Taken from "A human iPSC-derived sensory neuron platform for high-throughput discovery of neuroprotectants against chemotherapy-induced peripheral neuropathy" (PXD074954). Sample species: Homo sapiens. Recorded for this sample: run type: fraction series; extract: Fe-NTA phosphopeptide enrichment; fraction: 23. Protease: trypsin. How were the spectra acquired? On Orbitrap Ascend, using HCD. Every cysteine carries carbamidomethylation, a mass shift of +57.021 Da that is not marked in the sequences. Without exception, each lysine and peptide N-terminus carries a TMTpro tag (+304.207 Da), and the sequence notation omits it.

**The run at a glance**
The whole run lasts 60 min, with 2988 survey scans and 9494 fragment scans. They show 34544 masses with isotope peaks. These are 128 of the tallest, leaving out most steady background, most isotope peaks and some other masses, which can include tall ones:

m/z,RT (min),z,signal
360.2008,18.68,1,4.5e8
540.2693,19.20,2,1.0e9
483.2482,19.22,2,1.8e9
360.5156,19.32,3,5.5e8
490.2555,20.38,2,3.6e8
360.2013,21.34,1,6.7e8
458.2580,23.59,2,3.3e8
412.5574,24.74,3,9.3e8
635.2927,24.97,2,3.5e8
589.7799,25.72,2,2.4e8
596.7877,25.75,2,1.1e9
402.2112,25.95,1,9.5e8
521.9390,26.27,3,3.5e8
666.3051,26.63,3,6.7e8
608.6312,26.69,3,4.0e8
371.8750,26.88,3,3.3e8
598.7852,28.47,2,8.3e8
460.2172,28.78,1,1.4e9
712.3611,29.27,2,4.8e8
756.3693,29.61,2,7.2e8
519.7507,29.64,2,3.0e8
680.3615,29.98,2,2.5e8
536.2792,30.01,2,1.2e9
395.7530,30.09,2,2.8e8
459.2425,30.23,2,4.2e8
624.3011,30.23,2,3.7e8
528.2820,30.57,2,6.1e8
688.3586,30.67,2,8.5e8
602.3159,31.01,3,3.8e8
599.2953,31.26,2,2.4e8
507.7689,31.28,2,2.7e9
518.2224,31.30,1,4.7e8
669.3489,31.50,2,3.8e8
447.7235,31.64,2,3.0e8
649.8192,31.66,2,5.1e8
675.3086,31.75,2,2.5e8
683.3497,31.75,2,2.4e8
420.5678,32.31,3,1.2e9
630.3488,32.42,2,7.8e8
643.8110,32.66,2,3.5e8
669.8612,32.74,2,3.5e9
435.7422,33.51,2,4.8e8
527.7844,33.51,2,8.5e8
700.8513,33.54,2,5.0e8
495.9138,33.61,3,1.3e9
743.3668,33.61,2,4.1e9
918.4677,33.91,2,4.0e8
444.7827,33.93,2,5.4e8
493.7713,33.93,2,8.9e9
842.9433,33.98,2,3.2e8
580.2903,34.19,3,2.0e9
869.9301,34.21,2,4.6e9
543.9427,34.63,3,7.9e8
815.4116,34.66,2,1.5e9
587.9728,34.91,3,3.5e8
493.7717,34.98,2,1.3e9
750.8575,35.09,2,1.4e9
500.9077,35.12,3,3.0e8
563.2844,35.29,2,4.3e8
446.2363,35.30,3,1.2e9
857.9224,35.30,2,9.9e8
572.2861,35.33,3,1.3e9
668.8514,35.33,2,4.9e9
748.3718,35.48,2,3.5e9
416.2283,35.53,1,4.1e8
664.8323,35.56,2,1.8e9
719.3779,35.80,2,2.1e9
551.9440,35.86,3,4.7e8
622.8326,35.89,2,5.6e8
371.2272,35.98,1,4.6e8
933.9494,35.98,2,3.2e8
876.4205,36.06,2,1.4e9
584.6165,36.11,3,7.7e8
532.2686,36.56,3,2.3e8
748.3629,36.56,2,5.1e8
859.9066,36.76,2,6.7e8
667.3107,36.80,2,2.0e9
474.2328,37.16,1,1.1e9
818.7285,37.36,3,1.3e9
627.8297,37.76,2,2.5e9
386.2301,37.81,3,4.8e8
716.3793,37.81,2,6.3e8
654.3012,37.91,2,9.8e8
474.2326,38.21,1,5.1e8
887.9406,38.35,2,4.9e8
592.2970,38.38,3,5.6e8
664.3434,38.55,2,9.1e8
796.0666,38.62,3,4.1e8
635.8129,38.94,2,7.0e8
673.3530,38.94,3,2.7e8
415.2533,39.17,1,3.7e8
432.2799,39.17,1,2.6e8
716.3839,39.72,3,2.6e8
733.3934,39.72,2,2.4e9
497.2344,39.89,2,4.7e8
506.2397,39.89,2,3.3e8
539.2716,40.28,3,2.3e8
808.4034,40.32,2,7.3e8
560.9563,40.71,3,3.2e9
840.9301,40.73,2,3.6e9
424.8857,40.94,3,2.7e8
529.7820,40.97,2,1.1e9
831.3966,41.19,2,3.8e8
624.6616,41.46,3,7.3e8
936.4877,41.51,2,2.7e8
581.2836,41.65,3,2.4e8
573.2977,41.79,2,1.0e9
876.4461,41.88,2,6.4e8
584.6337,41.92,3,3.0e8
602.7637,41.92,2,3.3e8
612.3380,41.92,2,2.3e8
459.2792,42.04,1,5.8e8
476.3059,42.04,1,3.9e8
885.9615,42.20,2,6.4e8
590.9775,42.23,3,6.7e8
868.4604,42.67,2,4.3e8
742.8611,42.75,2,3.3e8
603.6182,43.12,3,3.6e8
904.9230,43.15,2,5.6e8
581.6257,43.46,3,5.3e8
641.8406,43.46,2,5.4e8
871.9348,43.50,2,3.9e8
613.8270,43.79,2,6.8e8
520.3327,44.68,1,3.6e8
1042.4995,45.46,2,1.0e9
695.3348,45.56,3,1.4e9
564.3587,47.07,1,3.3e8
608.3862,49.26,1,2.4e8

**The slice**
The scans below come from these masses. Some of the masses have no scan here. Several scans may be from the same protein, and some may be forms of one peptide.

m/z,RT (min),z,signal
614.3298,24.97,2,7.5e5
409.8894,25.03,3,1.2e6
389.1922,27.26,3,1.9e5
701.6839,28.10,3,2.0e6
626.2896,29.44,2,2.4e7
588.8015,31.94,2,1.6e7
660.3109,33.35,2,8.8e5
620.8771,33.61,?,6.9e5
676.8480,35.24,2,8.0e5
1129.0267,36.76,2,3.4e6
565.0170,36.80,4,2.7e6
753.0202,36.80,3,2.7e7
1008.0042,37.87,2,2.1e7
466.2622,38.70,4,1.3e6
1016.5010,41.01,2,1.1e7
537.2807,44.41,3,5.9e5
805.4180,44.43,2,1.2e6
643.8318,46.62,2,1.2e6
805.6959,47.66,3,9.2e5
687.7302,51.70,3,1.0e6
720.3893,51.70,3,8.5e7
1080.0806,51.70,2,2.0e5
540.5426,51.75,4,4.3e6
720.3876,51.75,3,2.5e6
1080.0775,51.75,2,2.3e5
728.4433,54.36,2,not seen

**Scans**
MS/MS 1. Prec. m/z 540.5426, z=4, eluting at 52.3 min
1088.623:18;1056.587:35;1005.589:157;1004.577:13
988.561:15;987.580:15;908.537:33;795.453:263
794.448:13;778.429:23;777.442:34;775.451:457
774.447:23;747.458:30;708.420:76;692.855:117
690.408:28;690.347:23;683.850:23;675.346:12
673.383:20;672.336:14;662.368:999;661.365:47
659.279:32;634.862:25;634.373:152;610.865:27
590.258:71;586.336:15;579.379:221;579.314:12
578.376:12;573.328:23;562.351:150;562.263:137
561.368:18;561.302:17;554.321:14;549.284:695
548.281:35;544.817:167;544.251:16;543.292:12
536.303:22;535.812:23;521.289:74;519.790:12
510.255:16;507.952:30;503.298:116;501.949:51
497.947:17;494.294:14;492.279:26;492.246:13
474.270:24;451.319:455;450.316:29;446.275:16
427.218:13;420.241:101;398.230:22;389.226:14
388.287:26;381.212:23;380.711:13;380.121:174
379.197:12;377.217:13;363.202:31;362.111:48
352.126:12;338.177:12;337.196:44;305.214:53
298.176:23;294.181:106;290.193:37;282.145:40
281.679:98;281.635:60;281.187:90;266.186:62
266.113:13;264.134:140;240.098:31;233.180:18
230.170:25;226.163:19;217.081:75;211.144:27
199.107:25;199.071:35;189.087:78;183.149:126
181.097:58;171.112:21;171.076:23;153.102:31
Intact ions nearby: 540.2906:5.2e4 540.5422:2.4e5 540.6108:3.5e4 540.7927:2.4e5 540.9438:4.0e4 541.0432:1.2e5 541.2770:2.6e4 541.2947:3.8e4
Best hit: DEILPTT(ph)PISEQK
Chance of being right: 0.95
Competing matches: none
Marked peaks:
451.319,y1
226.163,y1²⁺
579.379,y2
290.193,y2²⁺
708.420,y3
795.453,y4
398.230,y4²⁺
908.537,y5
1005.589,y6
503.298,y6²⁺
692.855,y9²⁺
420.241,b1
549.284,b2
662.368,b3
775.451,b4
561.368,y2-H2O
562.351,y2-NH3
281.679,y2-NH3²⁺
690.408,y3-H2O
777.442,y4-H2O
778.429,y4-NH3
389.226,y4-H2O²⁺
987.580,y6-H2O
988.561,y6-NH3
494.294,y6-H2O²⁺
1088.623,y7-H3PO4
544.817,y7-H3PO4²⁺
683.850,y9-H2O²⁺
1056.587,b7-H3PO4
521.289,a2
634.373,a3
747.458,a4
171.112,int(PT-CO)
181.097,int(PT-H2O)
183.149,int(LP-CO)
189.087,int(SE-CO)
199.071,int(SE-H2O)
199.107,int(PT)
211.144,int(LP)
217.081,int(SE)
298.176,int(PIS)
362.111,int(PTT(ph)-H2O)
380.121,int(PTT(ph))
427.218,int(PISE)
590.258,int(PTT(ph)PI)
305.214,intact tag

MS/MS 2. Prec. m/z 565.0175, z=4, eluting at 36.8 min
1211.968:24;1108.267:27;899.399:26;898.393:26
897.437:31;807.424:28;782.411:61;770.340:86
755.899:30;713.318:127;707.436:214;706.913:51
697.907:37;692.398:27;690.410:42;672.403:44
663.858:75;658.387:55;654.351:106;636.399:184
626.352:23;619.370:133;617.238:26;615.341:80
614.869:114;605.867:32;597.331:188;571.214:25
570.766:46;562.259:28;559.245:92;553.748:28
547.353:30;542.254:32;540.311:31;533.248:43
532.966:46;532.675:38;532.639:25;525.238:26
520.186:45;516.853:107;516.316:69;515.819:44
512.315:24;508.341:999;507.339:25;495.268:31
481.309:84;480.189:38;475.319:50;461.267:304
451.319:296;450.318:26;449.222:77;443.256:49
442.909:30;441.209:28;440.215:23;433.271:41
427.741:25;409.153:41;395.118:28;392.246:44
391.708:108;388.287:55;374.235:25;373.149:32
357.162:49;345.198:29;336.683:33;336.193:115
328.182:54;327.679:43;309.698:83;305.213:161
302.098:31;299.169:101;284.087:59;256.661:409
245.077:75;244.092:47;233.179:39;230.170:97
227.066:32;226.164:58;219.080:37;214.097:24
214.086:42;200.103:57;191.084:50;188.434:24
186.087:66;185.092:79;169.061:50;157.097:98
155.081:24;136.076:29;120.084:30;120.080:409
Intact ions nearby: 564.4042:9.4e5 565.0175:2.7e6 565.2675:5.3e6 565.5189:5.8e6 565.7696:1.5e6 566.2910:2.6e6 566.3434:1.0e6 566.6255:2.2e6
Best hit: SS(ph)PGGQDEGGFM(ox)AQGK
Chance of being right: 0.98
Competing matches: none
Marked peaks:
451.319,y1
226.164,y1²⁺
508.341,y2
636.399,y3
707.436,y4
427.741,y5²⁺
392.246,b1
559.245,b2
713.318,b4
770.340,b5
898.393,b6
619.370,y3-NH3
690.410,y4-NH3
461.267,b2-H3PO4
615.341,b4-H3PO4
155.081,int(PG)
186.087,int(GQ)
191.084,int(M(ox)A-CO)
200.103,int(AQ)
219.080,int(M(ox)A)
227.066,int(DE-H2O)
244.092,int(QD)
245.077,int(DE)
284.087,int(DEG-H2O)
302.098,int(DEG)
409.153,int(GGFM(ox))
120.080,immonium F
305.213,intact tag
899.399,b6 isotope

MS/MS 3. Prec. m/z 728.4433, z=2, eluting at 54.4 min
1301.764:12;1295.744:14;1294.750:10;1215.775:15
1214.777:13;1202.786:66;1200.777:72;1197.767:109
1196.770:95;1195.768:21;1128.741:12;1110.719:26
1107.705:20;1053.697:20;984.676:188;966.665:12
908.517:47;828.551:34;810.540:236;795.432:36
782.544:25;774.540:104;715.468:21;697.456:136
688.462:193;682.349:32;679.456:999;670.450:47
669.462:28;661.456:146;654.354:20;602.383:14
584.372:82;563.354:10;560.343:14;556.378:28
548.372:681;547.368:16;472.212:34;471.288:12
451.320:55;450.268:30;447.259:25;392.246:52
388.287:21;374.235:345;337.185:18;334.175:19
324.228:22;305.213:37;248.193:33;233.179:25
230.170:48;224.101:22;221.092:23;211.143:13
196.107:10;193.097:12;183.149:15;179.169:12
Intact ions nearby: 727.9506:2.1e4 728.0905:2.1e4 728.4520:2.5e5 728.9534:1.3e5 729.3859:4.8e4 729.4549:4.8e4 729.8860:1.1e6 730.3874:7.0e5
Best hit: S(ph)PILLPK
Chance of being right: 0.99
Competing matches: none
Marked peaks:
451.320,y1
548.372,y2
661.456,y3
774.540,y4
984.676,y6
472.212,b1
682.349,b3
795.432,b4
908.517,b5
471.288,b2-H3PO4
584.372,b3-H3PO4
697.456,b4-H3PO4
810.540,b5-H3PO4
654.354,a3
679.456,p-H3PO4²⁺
183.149,int(PI-CO)
211.143,int(PI)
324.228,int(PIL)
305.213,intact tag

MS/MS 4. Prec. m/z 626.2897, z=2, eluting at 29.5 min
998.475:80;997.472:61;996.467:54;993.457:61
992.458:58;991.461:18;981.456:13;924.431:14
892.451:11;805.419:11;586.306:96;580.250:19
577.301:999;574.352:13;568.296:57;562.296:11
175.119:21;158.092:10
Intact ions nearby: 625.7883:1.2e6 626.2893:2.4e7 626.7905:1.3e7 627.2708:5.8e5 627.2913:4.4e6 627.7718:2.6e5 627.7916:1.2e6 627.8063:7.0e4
Best hit: S(ph)LSCASSR
Chance of being right: 0.55
Competing matches: SLS(ph)CASSR - 0.40
Marked peaks (best match):
175.119,y1
580.250,y5
158.092,y1-NH3
574.352,b3-H3PO4
805.419,b5-H3PO4
892.451,b6-H3PO4
577.301,p-H3PO4²⁺

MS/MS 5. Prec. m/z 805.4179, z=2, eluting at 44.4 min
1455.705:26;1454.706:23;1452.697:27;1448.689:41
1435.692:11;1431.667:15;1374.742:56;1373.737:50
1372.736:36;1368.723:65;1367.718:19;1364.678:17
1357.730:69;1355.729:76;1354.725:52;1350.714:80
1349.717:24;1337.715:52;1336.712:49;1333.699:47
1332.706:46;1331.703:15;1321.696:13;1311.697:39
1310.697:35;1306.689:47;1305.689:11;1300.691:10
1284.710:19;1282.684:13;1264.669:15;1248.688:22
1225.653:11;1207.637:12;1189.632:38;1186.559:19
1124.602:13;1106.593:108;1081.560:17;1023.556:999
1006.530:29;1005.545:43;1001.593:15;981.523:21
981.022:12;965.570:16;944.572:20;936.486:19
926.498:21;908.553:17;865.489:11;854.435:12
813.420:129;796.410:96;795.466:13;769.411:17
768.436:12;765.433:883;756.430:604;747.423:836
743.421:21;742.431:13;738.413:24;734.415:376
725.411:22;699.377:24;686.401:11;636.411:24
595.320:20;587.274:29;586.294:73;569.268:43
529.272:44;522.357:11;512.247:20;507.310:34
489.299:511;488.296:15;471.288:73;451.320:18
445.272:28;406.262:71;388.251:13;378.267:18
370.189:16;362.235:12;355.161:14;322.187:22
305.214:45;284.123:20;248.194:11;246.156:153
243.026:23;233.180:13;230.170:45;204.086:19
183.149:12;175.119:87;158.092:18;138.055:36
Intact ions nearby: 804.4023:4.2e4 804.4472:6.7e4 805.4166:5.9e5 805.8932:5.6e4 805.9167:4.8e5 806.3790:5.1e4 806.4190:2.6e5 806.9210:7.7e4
Best hit: TT(ph)PLGGLGPGEAR
Chance of being right: 0.98
Competing matches: none
Marked peaks:
175.119,y1
246.156,y2
529.272,y5
586.294,y6
699.377,y7
813.420,y9
926.498,y10
1023.556,y11
406.262,b1
587.274,b2
854.435,b5
1081.560,b8
1364.678,b11
158.092,y1-NH3
512.247,y5-NH3
370.189,y8-NH3²⁺
1005.545,y11-H2O
1106.593,y12-H3PO4
1186.559,y12-H2O
489.299,b2-H3PO4
569.268,b2-H2O
1006.530,b7-H2O
378.267,a1
756.430,p-H3PO4²⁺
796.410,p-H2O²⁺
284.123,int(PGE)
355.161,int(PGEA)
305.214,intact tag

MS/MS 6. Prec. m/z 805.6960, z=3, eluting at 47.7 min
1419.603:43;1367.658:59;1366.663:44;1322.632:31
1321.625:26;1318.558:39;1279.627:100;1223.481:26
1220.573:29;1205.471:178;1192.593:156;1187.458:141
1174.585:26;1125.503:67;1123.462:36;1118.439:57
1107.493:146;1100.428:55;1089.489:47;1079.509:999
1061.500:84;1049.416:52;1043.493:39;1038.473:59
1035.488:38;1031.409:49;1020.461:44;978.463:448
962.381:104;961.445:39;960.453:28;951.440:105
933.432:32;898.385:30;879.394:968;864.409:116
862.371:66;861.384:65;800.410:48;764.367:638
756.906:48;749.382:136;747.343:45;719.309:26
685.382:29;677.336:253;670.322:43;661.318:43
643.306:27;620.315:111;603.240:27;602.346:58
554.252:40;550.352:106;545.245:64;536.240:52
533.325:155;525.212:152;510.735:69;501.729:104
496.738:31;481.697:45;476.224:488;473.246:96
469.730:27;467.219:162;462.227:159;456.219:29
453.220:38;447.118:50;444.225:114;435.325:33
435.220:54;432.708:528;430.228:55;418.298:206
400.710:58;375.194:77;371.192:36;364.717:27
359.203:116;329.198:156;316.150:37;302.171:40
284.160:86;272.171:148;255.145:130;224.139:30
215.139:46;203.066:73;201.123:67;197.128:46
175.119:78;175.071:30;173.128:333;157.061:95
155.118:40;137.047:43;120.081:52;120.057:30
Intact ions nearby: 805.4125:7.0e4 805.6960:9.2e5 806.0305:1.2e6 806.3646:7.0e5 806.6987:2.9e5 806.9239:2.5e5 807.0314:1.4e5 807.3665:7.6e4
Best hit: LDS(ph)M(ox)DSSSITVDSGFNSPR
Chance of being right: 0.99
Competing matches: none
Marked peaks:
175.119,y1
272.171,y2
359.203,y3
473.246,y4
620.315,y5
677.336,y6
764.367,y7
879.394,y8
978.463,y9
1079.509,y10
1192.593,y11
1279.627,y12
1366.663,y13
418.298,b1
533.325,b2
962.381,b5
1049.416,b6
1223.481,b8
255.145,y2-NH3
456.219,y4-NH3
747.343,y7-NH3
861.384,y8-H2O
862.371,y8-NH3
960.453,y9-H2O
961.445,y9-NH3
1061.500,y10-H2O
1174.585,y11-H2O
602.346,b3-H3PO4
749.382,b4-H3PO4
864.409,b5-H3PO4
898.385,b5-CH4SO
951.440,b6-H3PO4
1031.409,b6-H2O
1038.473,b7-H3PO4
1118.439,b7-H2O
1125.503,b8-H3PO4
1205.471,b8-H2O
1318.558,b9-H2O
1419.603,b10-H2O
157.061,int(SS-H2O)
173.128,int(SI-CO)
175.071,int(SS)
197.128,int(IT-H2O)
201.123,int(SI)
203.066,int(DS)
215.139,int(IT)
284.160,int(SIT-H2O)
302.171,int(SIT)
316.150,int(TVD)
120.081,immonium F
1367.658,y13 isotope

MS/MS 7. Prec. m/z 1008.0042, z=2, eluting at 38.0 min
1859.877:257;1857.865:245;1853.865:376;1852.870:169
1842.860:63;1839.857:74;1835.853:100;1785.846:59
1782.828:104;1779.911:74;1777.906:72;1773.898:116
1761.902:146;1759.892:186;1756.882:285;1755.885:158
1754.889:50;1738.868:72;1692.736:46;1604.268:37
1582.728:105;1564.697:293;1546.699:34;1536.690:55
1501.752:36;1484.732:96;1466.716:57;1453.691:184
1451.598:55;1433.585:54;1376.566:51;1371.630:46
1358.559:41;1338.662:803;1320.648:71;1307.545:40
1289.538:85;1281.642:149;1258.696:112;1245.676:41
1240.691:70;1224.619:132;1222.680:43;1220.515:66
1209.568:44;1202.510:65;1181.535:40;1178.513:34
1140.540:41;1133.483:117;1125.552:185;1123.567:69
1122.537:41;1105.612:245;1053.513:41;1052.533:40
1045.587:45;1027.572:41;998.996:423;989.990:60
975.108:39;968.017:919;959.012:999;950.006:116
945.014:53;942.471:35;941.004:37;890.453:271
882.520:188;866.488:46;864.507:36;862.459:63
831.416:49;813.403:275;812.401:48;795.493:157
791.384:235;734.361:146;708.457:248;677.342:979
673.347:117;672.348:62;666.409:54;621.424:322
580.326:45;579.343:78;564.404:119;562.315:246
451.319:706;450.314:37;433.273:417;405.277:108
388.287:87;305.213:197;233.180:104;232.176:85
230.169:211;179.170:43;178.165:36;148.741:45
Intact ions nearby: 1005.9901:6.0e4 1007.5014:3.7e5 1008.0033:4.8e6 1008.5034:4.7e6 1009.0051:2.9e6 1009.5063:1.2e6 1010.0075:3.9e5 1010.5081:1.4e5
Best hit: QEDGGVY(ph)SSSGLK
Chance of being right: 0.98
Competing matches: none
Marked peaks:
451.319,y1
564.404,y2
621.424,y3
708.457,y4
795.493,y5
882.520,y6
1125.552,y7
1224.619,y8
1281.642,y9
1338.662,y10
1453.691,y11
1582.728,y12
433.273,b1
562.315,b2
677.342,b3
734.361,b4
791.384,b5
890.453,b6
1133.483,b7
1220.515,b8
1307.545,b9
1451.598,b11
1564.697,b12
864.507,y6-H2O
1320.648,y10-H2O
1202.510,b8-H2O
1289.538,b9-H2O
1376.566,b10-H2O
1433.585,b11-H2O
405.277,a1
862.459,a6
1536.690,a12
959.012,p-H3PO4²⁺
998.996,p-H2O²⁺
305.213,intact tag

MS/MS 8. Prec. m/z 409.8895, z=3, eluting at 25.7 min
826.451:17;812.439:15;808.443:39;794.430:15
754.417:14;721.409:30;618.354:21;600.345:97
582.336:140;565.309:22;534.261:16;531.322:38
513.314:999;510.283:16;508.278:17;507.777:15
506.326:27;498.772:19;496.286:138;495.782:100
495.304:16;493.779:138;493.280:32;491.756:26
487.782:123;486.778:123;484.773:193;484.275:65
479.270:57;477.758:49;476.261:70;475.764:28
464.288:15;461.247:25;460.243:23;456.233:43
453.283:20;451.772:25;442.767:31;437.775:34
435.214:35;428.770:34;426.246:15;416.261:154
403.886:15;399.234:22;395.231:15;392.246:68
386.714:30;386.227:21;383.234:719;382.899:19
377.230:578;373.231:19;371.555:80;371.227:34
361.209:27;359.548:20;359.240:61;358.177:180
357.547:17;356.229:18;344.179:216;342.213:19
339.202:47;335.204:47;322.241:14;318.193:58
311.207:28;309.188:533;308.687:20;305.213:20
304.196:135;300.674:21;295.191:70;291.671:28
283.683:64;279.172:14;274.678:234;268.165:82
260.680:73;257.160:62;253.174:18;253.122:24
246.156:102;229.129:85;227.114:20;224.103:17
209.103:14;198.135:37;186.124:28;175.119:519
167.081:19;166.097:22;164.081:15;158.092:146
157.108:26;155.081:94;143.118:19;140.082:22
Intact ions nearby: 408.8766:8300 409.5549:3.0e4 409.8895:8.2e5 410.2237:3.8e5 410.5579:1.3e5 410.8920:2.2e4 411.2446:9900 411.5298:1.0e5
Best hit: SRS(ph)PGLAR
Chance of being right: 0.99
Competing matches: none
Marked peaks:
175.119,y1
246.156,y2
359.240,y3
416.261,y4
513.314,y5
257.160,y5²⁺
392.246,b1
274.678,b2²⁺
358.177,b3²⁺
435.214,b5²⁺
491.756,b6²⁺
157.108,y1-H2O
158.092,y1-NH3
229.129,y2-NH3
342.213,y3-NH3
399.234,y4-NH3
496.286,y5-NH3
582.336,y6-H3PO4
291.671,y6-H3PO4²⁺
531.322,b2-NH3
309.188,b3-H3PO4²⁺
386.227,b5-H3PO4²⁺
442.767,b6-H3PO4²⁺
377.230,p-H3PO4³⁺
403.886,p-H2O³⁺
155.081,int(PG)
268.165,int(PGL)
339.202,int(PGLA)
305.213,intact tag

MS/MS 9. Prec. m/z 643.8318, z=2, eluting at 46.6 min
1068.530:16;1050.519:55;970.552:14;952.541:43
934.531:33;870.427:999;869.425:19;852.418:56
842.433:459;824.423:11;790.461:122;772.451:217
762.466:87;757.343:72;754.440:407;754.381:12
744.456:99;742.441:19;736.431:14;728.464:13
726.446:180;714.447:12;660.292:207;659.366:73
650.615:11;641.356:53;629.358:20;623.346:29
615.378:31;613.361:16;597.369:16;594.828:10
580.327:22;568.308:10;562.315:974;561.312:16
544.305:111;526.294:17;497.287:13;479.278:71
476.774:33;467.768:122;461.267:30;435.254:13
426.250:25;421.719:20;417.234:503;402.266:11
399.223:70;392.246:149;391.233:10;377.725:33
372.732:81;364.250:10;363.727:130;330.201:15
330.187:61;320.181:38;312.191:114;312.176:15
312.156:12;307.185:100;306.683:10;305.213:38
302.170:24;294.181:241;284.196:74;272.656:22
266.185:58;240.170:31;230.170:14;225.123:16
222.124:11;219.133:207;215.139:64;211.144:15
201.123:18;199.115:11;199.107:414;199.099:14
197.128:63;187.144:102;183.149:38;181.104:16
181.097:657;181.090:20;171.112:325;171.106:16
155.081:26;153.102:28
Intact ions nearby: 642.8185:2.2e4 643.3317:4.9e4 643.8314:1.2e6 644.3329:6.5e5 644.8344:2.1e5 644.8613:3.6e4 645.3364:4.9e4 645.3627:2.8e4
Best hit: SST(ph)PLPTIS
Chance of being right: 0.99
Competing matches: none
Marked peaks:
219.133,y2
320.181,y3
417.234,y4
392.246,b1
479.278,b2
660.292,b3
757.343,b4
870.427,b5
1068.530,b7
201.123,y2-H2O
302.170,y3-H2O
399.223,y4-H2O
461.267,b2-H2O
562.315,b3-H3PO4
659.366,b4-H3PO4
772.451,b5-H3PO4
852.418,b5-H2O
970.552,b7-H3PO4
1050.519,b7-H2O
364.250,a1
842.433,a5
171.112,int(PT-CO)
181.097,int(PT-H2O)
183.149,int(PL-CO)
187.144,int(TI-CO)
197.128,int(TI-H2O)
199.107,int(PT)
211.144,int(PL)
215.139,int(TI)
294.181,int(LPT-H2O)
312.191,int(LPT)
305.213,intact tag

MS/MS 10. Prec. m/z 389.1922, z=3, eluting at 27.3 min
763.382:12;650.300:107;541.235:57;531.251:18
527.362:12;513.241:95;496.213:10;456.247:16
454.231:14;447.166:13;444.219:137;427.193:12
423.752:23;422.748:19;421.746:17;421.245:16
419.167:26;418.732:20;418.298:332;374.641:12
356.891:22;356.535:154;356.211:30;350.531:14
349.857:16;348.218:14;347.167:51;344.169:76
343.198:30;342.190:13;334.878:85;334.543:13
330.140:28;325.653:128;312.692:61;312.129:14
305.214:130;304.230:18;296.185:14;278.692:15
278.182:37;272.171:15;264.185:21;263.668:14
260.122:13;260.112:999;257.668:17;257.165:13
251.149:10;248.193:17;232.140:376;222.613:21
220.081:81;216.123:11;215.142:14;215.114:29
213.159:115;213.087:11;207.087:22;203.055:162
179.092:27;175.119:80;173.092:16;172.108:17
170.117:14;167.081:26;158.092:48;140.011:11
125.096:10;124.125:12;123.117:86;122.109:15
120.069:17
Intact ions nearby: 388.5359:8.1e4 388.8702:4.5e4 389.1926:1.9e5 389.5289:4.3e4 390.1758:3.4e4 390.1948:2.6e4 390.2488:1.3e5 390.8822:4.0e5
Best hit: LHS(ph)PDGR
Chance of being right: 0.90
Competing matches: none
Marked peaks:
175.119,y1
232.140,y2
347.167,y3
444.219,y4
222.613,y4²⁺
374.641,y6²⁺
418.298,b1
278.182,b2²⁺
158.092,y1-NH3
215.114,y2-NH3
330.140,y3-NH3
427.193,y4-NH3
513.241,y5-H3PO4
650.300,y6-H3PO4
325.653,y6-H3PO4²⁺
312.692,b3-H3PO4²⁺
418.732,b5-H3PO4²⁺
527.362,a2
356.535,p-H3PO4³⁺
213.087,int(PD)
305.214,intact tag

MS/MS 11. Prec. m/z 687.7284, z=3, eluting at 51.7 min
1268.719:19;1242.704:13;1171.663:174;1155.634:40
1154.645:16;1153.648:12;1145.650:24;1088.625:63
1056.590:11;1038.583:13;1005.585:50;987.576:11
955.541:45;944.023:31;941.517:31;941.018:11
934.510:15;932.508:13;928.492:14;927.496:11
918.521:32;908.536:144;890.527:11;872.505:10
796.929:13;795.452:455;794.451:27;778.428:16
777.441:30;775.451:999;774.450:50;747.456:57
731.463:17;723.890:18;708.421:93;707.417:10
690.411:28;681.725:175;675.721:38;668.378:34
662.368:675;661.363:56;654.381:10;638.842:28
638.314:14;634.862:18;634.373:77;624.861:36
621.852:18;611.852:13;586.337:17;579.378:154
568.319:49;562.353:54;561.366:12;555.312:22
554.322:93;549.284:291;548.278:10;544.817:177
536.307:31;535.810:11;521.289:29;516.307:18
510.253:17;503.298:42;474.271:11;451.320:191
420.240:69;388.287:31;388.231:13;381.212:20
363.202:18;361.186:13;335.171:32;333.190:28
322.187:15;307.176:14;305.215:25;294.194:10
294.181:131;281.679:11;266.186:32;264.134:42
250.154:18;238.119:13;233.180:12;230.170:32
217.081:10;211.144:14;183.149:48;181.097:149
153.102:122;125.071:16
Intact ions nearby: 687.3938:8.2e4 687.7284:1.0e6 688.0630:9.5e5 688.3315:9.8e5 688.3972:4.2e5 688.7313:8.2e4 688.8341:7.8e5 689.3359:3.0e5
Compared with scan 1, this peptide measures about 97.98 Da lighter. Recurring here: that scan's b4, y1, y2, y3, y4, y5, y6 and y6²⁺.
Best hit: DEILPTT(-h2o)PISEQK
Chance of being right: 0.80
Competing matches: DEILPT(-h2o)TPISEQK - 0.10
Marked peaks (best match):
451.320,y1
579.378,y2
708.421,y3
795.452,y4
908.536,y5
1005.585,y6
503.298,y6²⁺
1088.625,y7
544.817,y7²⁺
420.240,b1
549.284,b2
662.368,b3
775.451,b4
872.505,b5
1056.590,b7
1153.648,b8
561.366,y2-H2O
562.353,y2-NH3
281.679,y2-NH3²⁺
690.411,y3-H2O
777.441,y4-H2O
778.428,y4-NH3
890.527,y5-H2O
987.576,y6-H2O
535.810,y7-H2O²⁺
536.307,y7-NH3²⁺
1171.663,y8-H2O
586.337,y8-H2O²⁺
1268.719,y9-H2O
634.862,y9-H2O²⁺
955.541,b6-H2O
1038.583,b7-H2O
521.289,a2
634.373,a3
747.456,a4
681.725,p-H2O³⁺
153.102,int(T(-h2o)P-CO)
181.097,int(T(-h2o)P)
183.149,int(LP-CO)
211.144,int(LP)
217.081,int(SE)
294.181,int(T(-h2o)PI)
381.212,int(T(-h2o)PIS)
305.215,intact tag
1154.645,b8 isotope

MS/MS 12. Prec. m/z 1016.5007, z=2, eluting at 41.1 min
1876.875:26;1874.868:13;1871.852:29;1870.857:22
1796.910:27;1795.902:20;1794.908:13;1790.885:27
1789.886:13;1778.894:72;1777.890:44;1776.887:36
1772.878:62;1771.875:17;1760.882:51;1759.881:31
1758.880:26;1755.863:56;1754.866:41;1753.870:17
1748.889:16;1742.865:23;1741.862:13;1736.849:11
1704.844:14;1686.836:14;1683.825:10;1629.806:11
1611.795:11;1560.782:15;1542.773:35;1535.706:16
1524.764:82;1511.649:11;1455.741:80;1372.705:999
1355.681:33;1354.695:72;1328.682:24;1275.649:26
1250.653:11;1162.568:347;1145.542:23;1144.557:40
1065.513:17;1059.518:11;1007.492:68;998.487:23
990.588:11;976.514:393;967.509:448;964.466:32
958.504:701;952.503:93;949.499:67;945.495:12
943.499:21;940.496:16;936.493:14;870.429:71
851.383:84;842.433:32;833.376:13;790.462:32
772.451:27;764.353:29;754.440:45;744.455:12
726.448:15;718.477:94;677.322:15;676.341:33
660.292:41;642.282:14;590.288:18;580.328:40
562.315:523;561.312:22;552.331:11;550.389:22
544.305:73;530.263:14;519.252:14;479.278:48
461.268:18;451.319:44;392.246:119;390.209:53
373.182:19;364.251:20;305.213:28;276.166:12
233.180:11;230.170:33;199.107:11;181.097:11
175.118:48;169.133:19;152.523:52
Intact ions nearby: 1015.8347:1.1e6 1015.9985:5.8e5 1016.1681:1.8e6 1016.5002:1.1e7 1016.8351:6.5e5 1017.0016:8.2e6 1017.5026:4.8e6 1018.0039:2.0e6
Relative to scan 9, this peptide measures about 745.34 Da heavier. Recurring here: that scan's b1, b2, b3 and b5. Moved by the same mass: scan 9's y2 to 964.466 (y9 here), y3 to 1065.513 (y10 here), y4 to 1162.568 (y11 here).
Best hit: SST(ph)PLPTISSSAENTR
Chance of being right: 0.99
Competing matches: none
Marked peaks:
175.118,y1
276.166,y2
390.209,y3
519.252,y4
590.288,y5
677.322,y6
764.353,y7
851.383,y8
964.466,y9
1065.513,y10
1162.568,y11
1275.649,y12
1372.705,y13
392.246,b1
479.278,b2
660.292,b3
870.429,b5
1355.681,b10
373.182,y3-NH3
833.376,y8-H2O
1144.557,y11-H2O
1145.542,y11-NH3
1354.695,y13-H2O
1455.741,y14-H3PO4
1535.706,y14-H2O
1542.773,y15-H3PO4
461.268,b2-H2O
562.315,b3-H3PO4
642.282,b3-H2O
772.451,b5-H3PO4
364.251,a1
842.433,a5
967.509,p-H3PO4²⁺
1007.492,p-H2O²⁺
181.097,int(PT-H2O)
199.107,int(PT)
305.213,intact tag

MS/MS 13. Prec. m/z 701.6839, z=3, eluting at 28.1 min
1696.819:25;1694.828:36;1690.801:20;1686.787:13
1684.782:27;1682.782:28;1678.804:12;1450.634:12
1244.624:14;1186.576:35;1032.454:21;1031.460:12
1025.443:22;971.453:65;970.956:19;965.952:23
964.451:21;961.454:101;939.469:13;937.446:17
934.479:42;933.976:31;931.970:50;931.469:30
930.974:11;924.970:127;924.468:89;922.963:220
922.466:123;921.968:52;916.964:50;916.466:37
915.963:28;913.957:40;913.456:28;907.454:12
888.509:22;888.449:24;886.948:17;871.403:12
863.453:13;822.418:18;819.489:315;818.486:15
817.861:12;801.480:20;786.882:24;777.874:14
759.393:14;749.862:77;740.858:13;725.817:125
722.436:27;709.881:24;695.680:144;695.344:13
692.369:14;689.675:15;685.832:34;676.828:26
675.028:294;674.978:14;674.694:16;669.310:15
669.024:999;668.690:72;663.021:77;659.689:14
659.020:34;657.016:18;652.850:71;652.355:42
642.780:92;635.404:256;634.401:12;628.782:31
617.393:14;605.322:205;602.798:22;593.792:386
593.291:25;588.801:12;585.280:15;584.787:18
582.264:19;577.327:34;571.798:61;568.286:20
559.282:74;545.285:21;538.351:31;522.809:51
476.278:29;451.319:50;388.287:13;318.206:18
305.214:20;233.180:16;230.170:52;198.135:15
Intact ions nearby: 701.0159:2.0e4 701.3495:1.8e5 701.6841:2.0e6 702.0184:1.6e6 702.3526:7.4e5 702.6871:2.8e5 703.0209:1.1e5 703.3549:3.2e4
Best hit: GNEPGSDRS(ph)PSPSK
Chance of being right: 0.99
Competing matches: none
Marked peaks:
451.319,y1
538.351,y2
635.404,y3
318.206,y3²⁺
722.436,y4
819.489,y5
571.798,y7²⁺
749.862,y11²⁺
871.403,y13²⁺
476.278,b2
605.322,b3
759.393,b5
961.454,b7
559.282,b8²⁺
642.780,b9²⁺
617.393,y3-H2O
801.480,y5-H2O
888.509,y6-H3PO4
522.809,y7-H3PO4²⁺
652.355,y10-H3PO4²⁺
740.858,y11-H2O²⁺
822.418,y13-H3PO4²⁺
1186.576,b9-H3PO4
593.792,b9-H3PO4²⁺
1450.634,b11-H2O
685.832,b11-H3PO4²⁺
725.817,b11-H2O²⁺
777.874,b13-H3PO4²⁺
817.861,b13-H2O²⁺
577.327,a3
669.024,p-H3PO4³⁺
695.680,p-H2O³⁺
305.214,intact tag

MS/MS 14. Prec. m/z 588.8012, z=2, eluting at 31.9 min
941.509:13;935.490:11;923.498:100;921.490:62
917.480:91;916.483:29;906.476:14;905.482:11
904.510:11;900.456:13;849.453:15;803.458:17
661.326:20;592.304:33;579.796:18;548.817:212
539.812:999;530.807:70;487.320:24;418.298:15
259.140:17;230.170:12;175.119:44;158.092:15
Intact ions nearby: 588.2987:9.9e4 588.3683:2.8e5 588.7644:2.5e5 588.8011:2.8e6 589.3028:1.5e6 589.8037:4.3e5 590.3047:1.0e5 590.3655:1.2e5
Best hit: IS(ph)ASSATR
Chance of being right: 0.95
Competing matches: none
Marked peaks:
175.119,y1
592.304,y6
418.298,b1
158.092,y1-NH3
259.140,y2-NH3
661.326,y7-H3PO4
487.320,b2-H3PO4
803.458,b6-H3PO4
904.510,b7-H3PO4
539.812,p-H3PO4²⁺
579.796,p-H2O²⁺

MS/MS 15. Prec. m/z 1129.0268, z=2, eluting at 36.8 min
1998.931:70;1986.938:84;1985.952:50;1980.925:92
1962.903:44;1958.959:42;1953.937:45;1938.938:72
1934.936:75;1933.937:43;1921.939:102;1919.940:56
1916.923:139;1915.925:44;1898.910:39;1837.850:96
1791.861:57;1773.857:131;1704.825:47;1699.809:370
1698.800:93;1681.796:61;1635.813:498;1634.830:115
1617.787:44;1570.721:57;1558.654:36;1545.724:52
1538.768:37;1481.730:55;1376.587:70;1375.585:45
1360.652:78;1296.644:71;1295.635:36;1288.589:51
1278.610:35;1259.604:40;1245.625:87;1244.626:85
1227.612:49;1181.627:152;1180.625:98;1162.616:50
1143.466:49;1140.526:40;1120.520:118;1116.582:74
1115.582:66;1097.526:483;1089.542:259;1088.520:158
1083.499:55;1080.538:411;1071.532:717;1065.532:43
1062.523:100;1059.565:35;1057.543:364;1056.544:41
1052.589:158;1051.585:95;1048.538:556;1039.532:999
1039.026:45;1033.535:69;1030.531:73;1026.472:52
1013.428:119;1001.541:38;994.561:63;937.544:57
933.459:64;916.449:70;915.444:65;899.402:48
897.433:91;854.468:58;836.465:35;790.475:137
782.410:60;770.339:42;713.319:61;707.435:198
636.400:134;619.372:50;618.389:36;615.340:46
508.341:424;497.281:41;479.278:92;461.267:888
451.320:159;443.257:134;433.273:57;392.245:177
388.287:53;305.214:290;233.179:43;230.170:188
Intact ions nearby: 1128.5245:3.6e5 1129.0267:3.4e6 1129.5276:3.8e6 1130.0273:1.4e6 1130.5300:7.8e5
The same neutral mass as scan 2, in a different charge state and at about the same time. Shared peaks include that scan's b1, b4, b5, y1, y2, y3 and y4.
Best hit: SS(ph)PGGQDEGGFM(ox)AQGK
Chance of being right: 0.99
Competing matches: none
Marked peaks:
451.320,y1
508.341,y2
636.400,y3
707.435,y4
854.468,y5
1001.541,y6
1115.582,y8
1244.626,y9
1698.800,y14
392.245,b1
713.319,b4
770.339,b5
1013.428,b7
618.389,y3-H2O
619.372,y3-NH3
790.475,y5-CH4SO
937.544,y6-CH4SO
994.561,y7-CH4SO
1051.585,y8-CH4SO
1180.625,y9-CH4SO
461.267,b2-H3PO4
615.340,b4-H3PO4
915.444,b7-H3PO4
1120.520,p-NH3²⁺
305.214,intact tag
916.449,b7-H3PO4 isotope
1116.582,y8 isotope
1245.625,y9 isotope

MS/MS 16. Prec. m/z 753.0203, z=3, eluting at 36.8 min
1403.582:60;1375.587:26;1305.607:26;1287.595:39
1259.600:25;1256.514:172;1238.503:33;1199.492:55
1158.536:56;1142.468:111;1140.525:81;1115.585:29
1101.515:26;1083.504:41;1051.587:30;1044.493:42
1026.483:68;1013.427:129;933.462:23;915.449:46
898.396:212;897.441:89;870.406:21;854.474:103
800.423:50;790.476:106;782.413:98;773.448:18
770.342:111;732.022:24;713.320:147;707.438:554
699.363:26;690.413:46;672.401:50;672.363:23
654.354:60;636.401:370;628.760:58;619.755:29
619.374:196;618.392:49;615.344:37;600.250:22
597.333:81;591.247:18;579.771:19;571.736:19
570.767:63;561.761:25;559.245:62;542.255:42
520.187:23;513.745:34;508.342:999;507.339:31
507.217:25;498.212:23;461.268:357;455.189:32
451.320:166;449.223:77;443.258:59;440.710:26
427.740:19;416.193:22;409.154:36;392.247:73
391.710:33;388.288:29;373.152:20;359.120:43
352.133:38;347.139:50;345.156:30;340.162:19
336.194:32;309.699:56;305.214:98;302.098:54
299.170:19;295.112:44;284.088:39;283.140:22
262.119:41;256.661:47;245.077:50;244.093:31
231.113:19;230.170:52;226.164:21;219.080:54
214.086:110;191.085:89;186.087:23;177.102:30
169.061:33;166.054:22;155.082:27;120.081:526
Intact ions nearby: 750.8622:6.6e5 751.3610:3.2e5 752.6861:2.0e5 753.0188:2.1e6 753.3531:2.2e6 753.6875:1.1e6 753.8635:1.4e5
Same neutral mass as scan 15, in a different charge state and at about the same time. Shared peaks include scan 15's b5, b7, y1, y2, y3, y4, y5 and y8.
Best hit: SS(ph)PGGQDEGGFM(ox)AQGK
Chance of being right: 0.98
Competing matches: none
Marked peaks:
451.320,y1
226.164,y1²⁺
508.342,y2
636.401,y3
707.438,y4
854.474,y5
427.740,y5²⁺
1115.585,y8
392.247,b1
559.245,b2
713.320,b4
770.342,b5
898.396,b6
1013.427,b7
1142.468,b8
1199.492,b9
1256.514,b10
1403.582,b11
618.392,y3-H2O
619.374,y3-NH3
690.413,y4-NH3
790.476,y5-CH4SO
1051.587,y8-CH4SO
461.268,b2-H3PO4
615.344,b4-H3PO4
672.363,b5-H3PO4
800.423,b6-H3PO4
915.449,b7-H3PO4
1044.493,b8-H3PO4
1101.515,b9-H3PO4
1158.536,b10-H3PO4
1238.503,b10-H2O
1305.607,b11-H3PO4
870.406,a6
1375.587,a11
155.082,int(PG)
186.087,int(GQ)
191.085,int(M(ox)A-CO)
219.080,int(M(ox)A)
244.093,int(QD)
245.077,int(DE)
262.119,int(GGF)
284.088,int(DEG-H2O)
295.112,int(FM(ox))
302.098,int(DEG)
340.162,int(PGGQ)
347.139,int(M(ox)AQ)
352.133,int(GFM(ox))
359.120,int(DEGG)
409.154,int(GGFM(ox))
455.189,int(PGGQD)
120.081,immonium F
305.214,intact tag

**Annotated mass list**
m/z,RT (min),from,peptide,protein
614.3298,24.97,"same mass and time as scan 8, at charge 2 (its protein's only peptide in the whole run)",SRS(ph)PGLAR,INPP5J (rests on one peptide)
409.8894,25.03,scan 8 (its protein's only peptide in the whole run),SRS(ph)PGLAR,INPP5J (rests on one peptide)
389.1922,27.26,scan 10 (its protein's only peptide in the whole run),LHS(ph)PDGR,ZNF335 (rests on one peptide)
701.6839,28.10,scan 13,GNEPGSDRS(ph)PSPSK,RPRD2
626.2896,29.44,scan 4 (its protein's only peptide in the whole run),S(ph)LSCASSR (site uncertain),DTNA (rests on one peptide)
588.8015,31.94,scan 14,IS(ph)ASSATR,PXN
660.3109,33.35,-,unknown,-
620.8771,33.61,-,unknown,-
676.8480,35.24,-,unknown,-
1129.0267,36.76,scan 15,SS(ph)PGGQDEGGFM(ox)AQGK,PXN
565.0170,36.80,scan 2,SS(ph)PGGQDEGGFM(ox)AQGK,PXN
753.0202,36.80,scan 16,SS(ph)PGGQDEGGFM(ox)AQGK,PXN
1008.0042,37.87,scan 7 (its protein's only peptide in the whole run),QEDGGVY(ph)SSSGLK,FER (rests on one peptide)
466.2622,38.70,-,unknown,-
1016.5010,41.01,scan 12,SST(ph)PLPTISSSAENTR,TMPO
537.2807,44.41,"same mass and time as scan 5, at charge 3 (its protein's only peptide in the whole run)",TT(ph)PLGGLGPGEAR,FBRSL1 (rests on one peptide)
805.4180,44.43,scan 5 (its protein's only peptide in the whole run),TT(ph)PLGGLGPGEAR,FBRSL1 (rests on one peptide)
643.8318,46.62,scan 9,SST(ph)PLPTIS,TMPO
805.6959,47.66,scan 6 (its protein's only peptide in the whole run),LDS(ph)M(ox)DSSSITVDSGFNSPR,STOX2 (rests on one peptide)
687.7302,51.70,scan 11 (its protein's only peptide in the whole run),DEILPTT(-h2o)PISEQK (site uncertain),RPS3 (rests on one peptide)
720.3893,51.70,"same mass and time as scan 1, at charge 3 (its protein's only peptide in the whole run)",DEILPTT(ph)PISEQK,RPS3 (rests on one peptide)
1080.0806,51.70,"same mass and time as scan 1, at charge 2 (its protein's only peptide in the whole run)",DEILPTT(ph)PISEQK,RPS3 (rests on one peptide)
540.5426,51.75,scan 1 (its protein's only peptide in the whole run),DEILPTT(ph)PISEQK,RPS3 (rests on one peptide)
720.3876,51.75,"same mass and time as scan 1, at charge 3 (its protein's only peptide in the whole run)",DEILPTT(ph)PISEQK,RPS3 (rests on one peptide)
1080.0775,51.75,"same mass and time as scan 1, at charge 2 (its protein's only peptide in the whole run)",DEILPTT(ph)PISEQK,RPS3 (rests on one peptide)
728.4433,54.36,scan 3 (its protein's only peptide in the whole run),S(ph)PILLPK,BICD2 (rests on one peptide)

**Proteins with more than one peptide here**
- Scans 2, 14, 15 and 16: 2 peptides of Paxillin (PXN, P49023). These scans cover residues 257-264 and 302-317 of its 591 residues.
- Scans 9 and 12: 2 peptides of Lamina-associated polypeptide 2, isoforms beta/gamma (TMPO, P42167). These scans cover residues 158-173 of its 454 residues.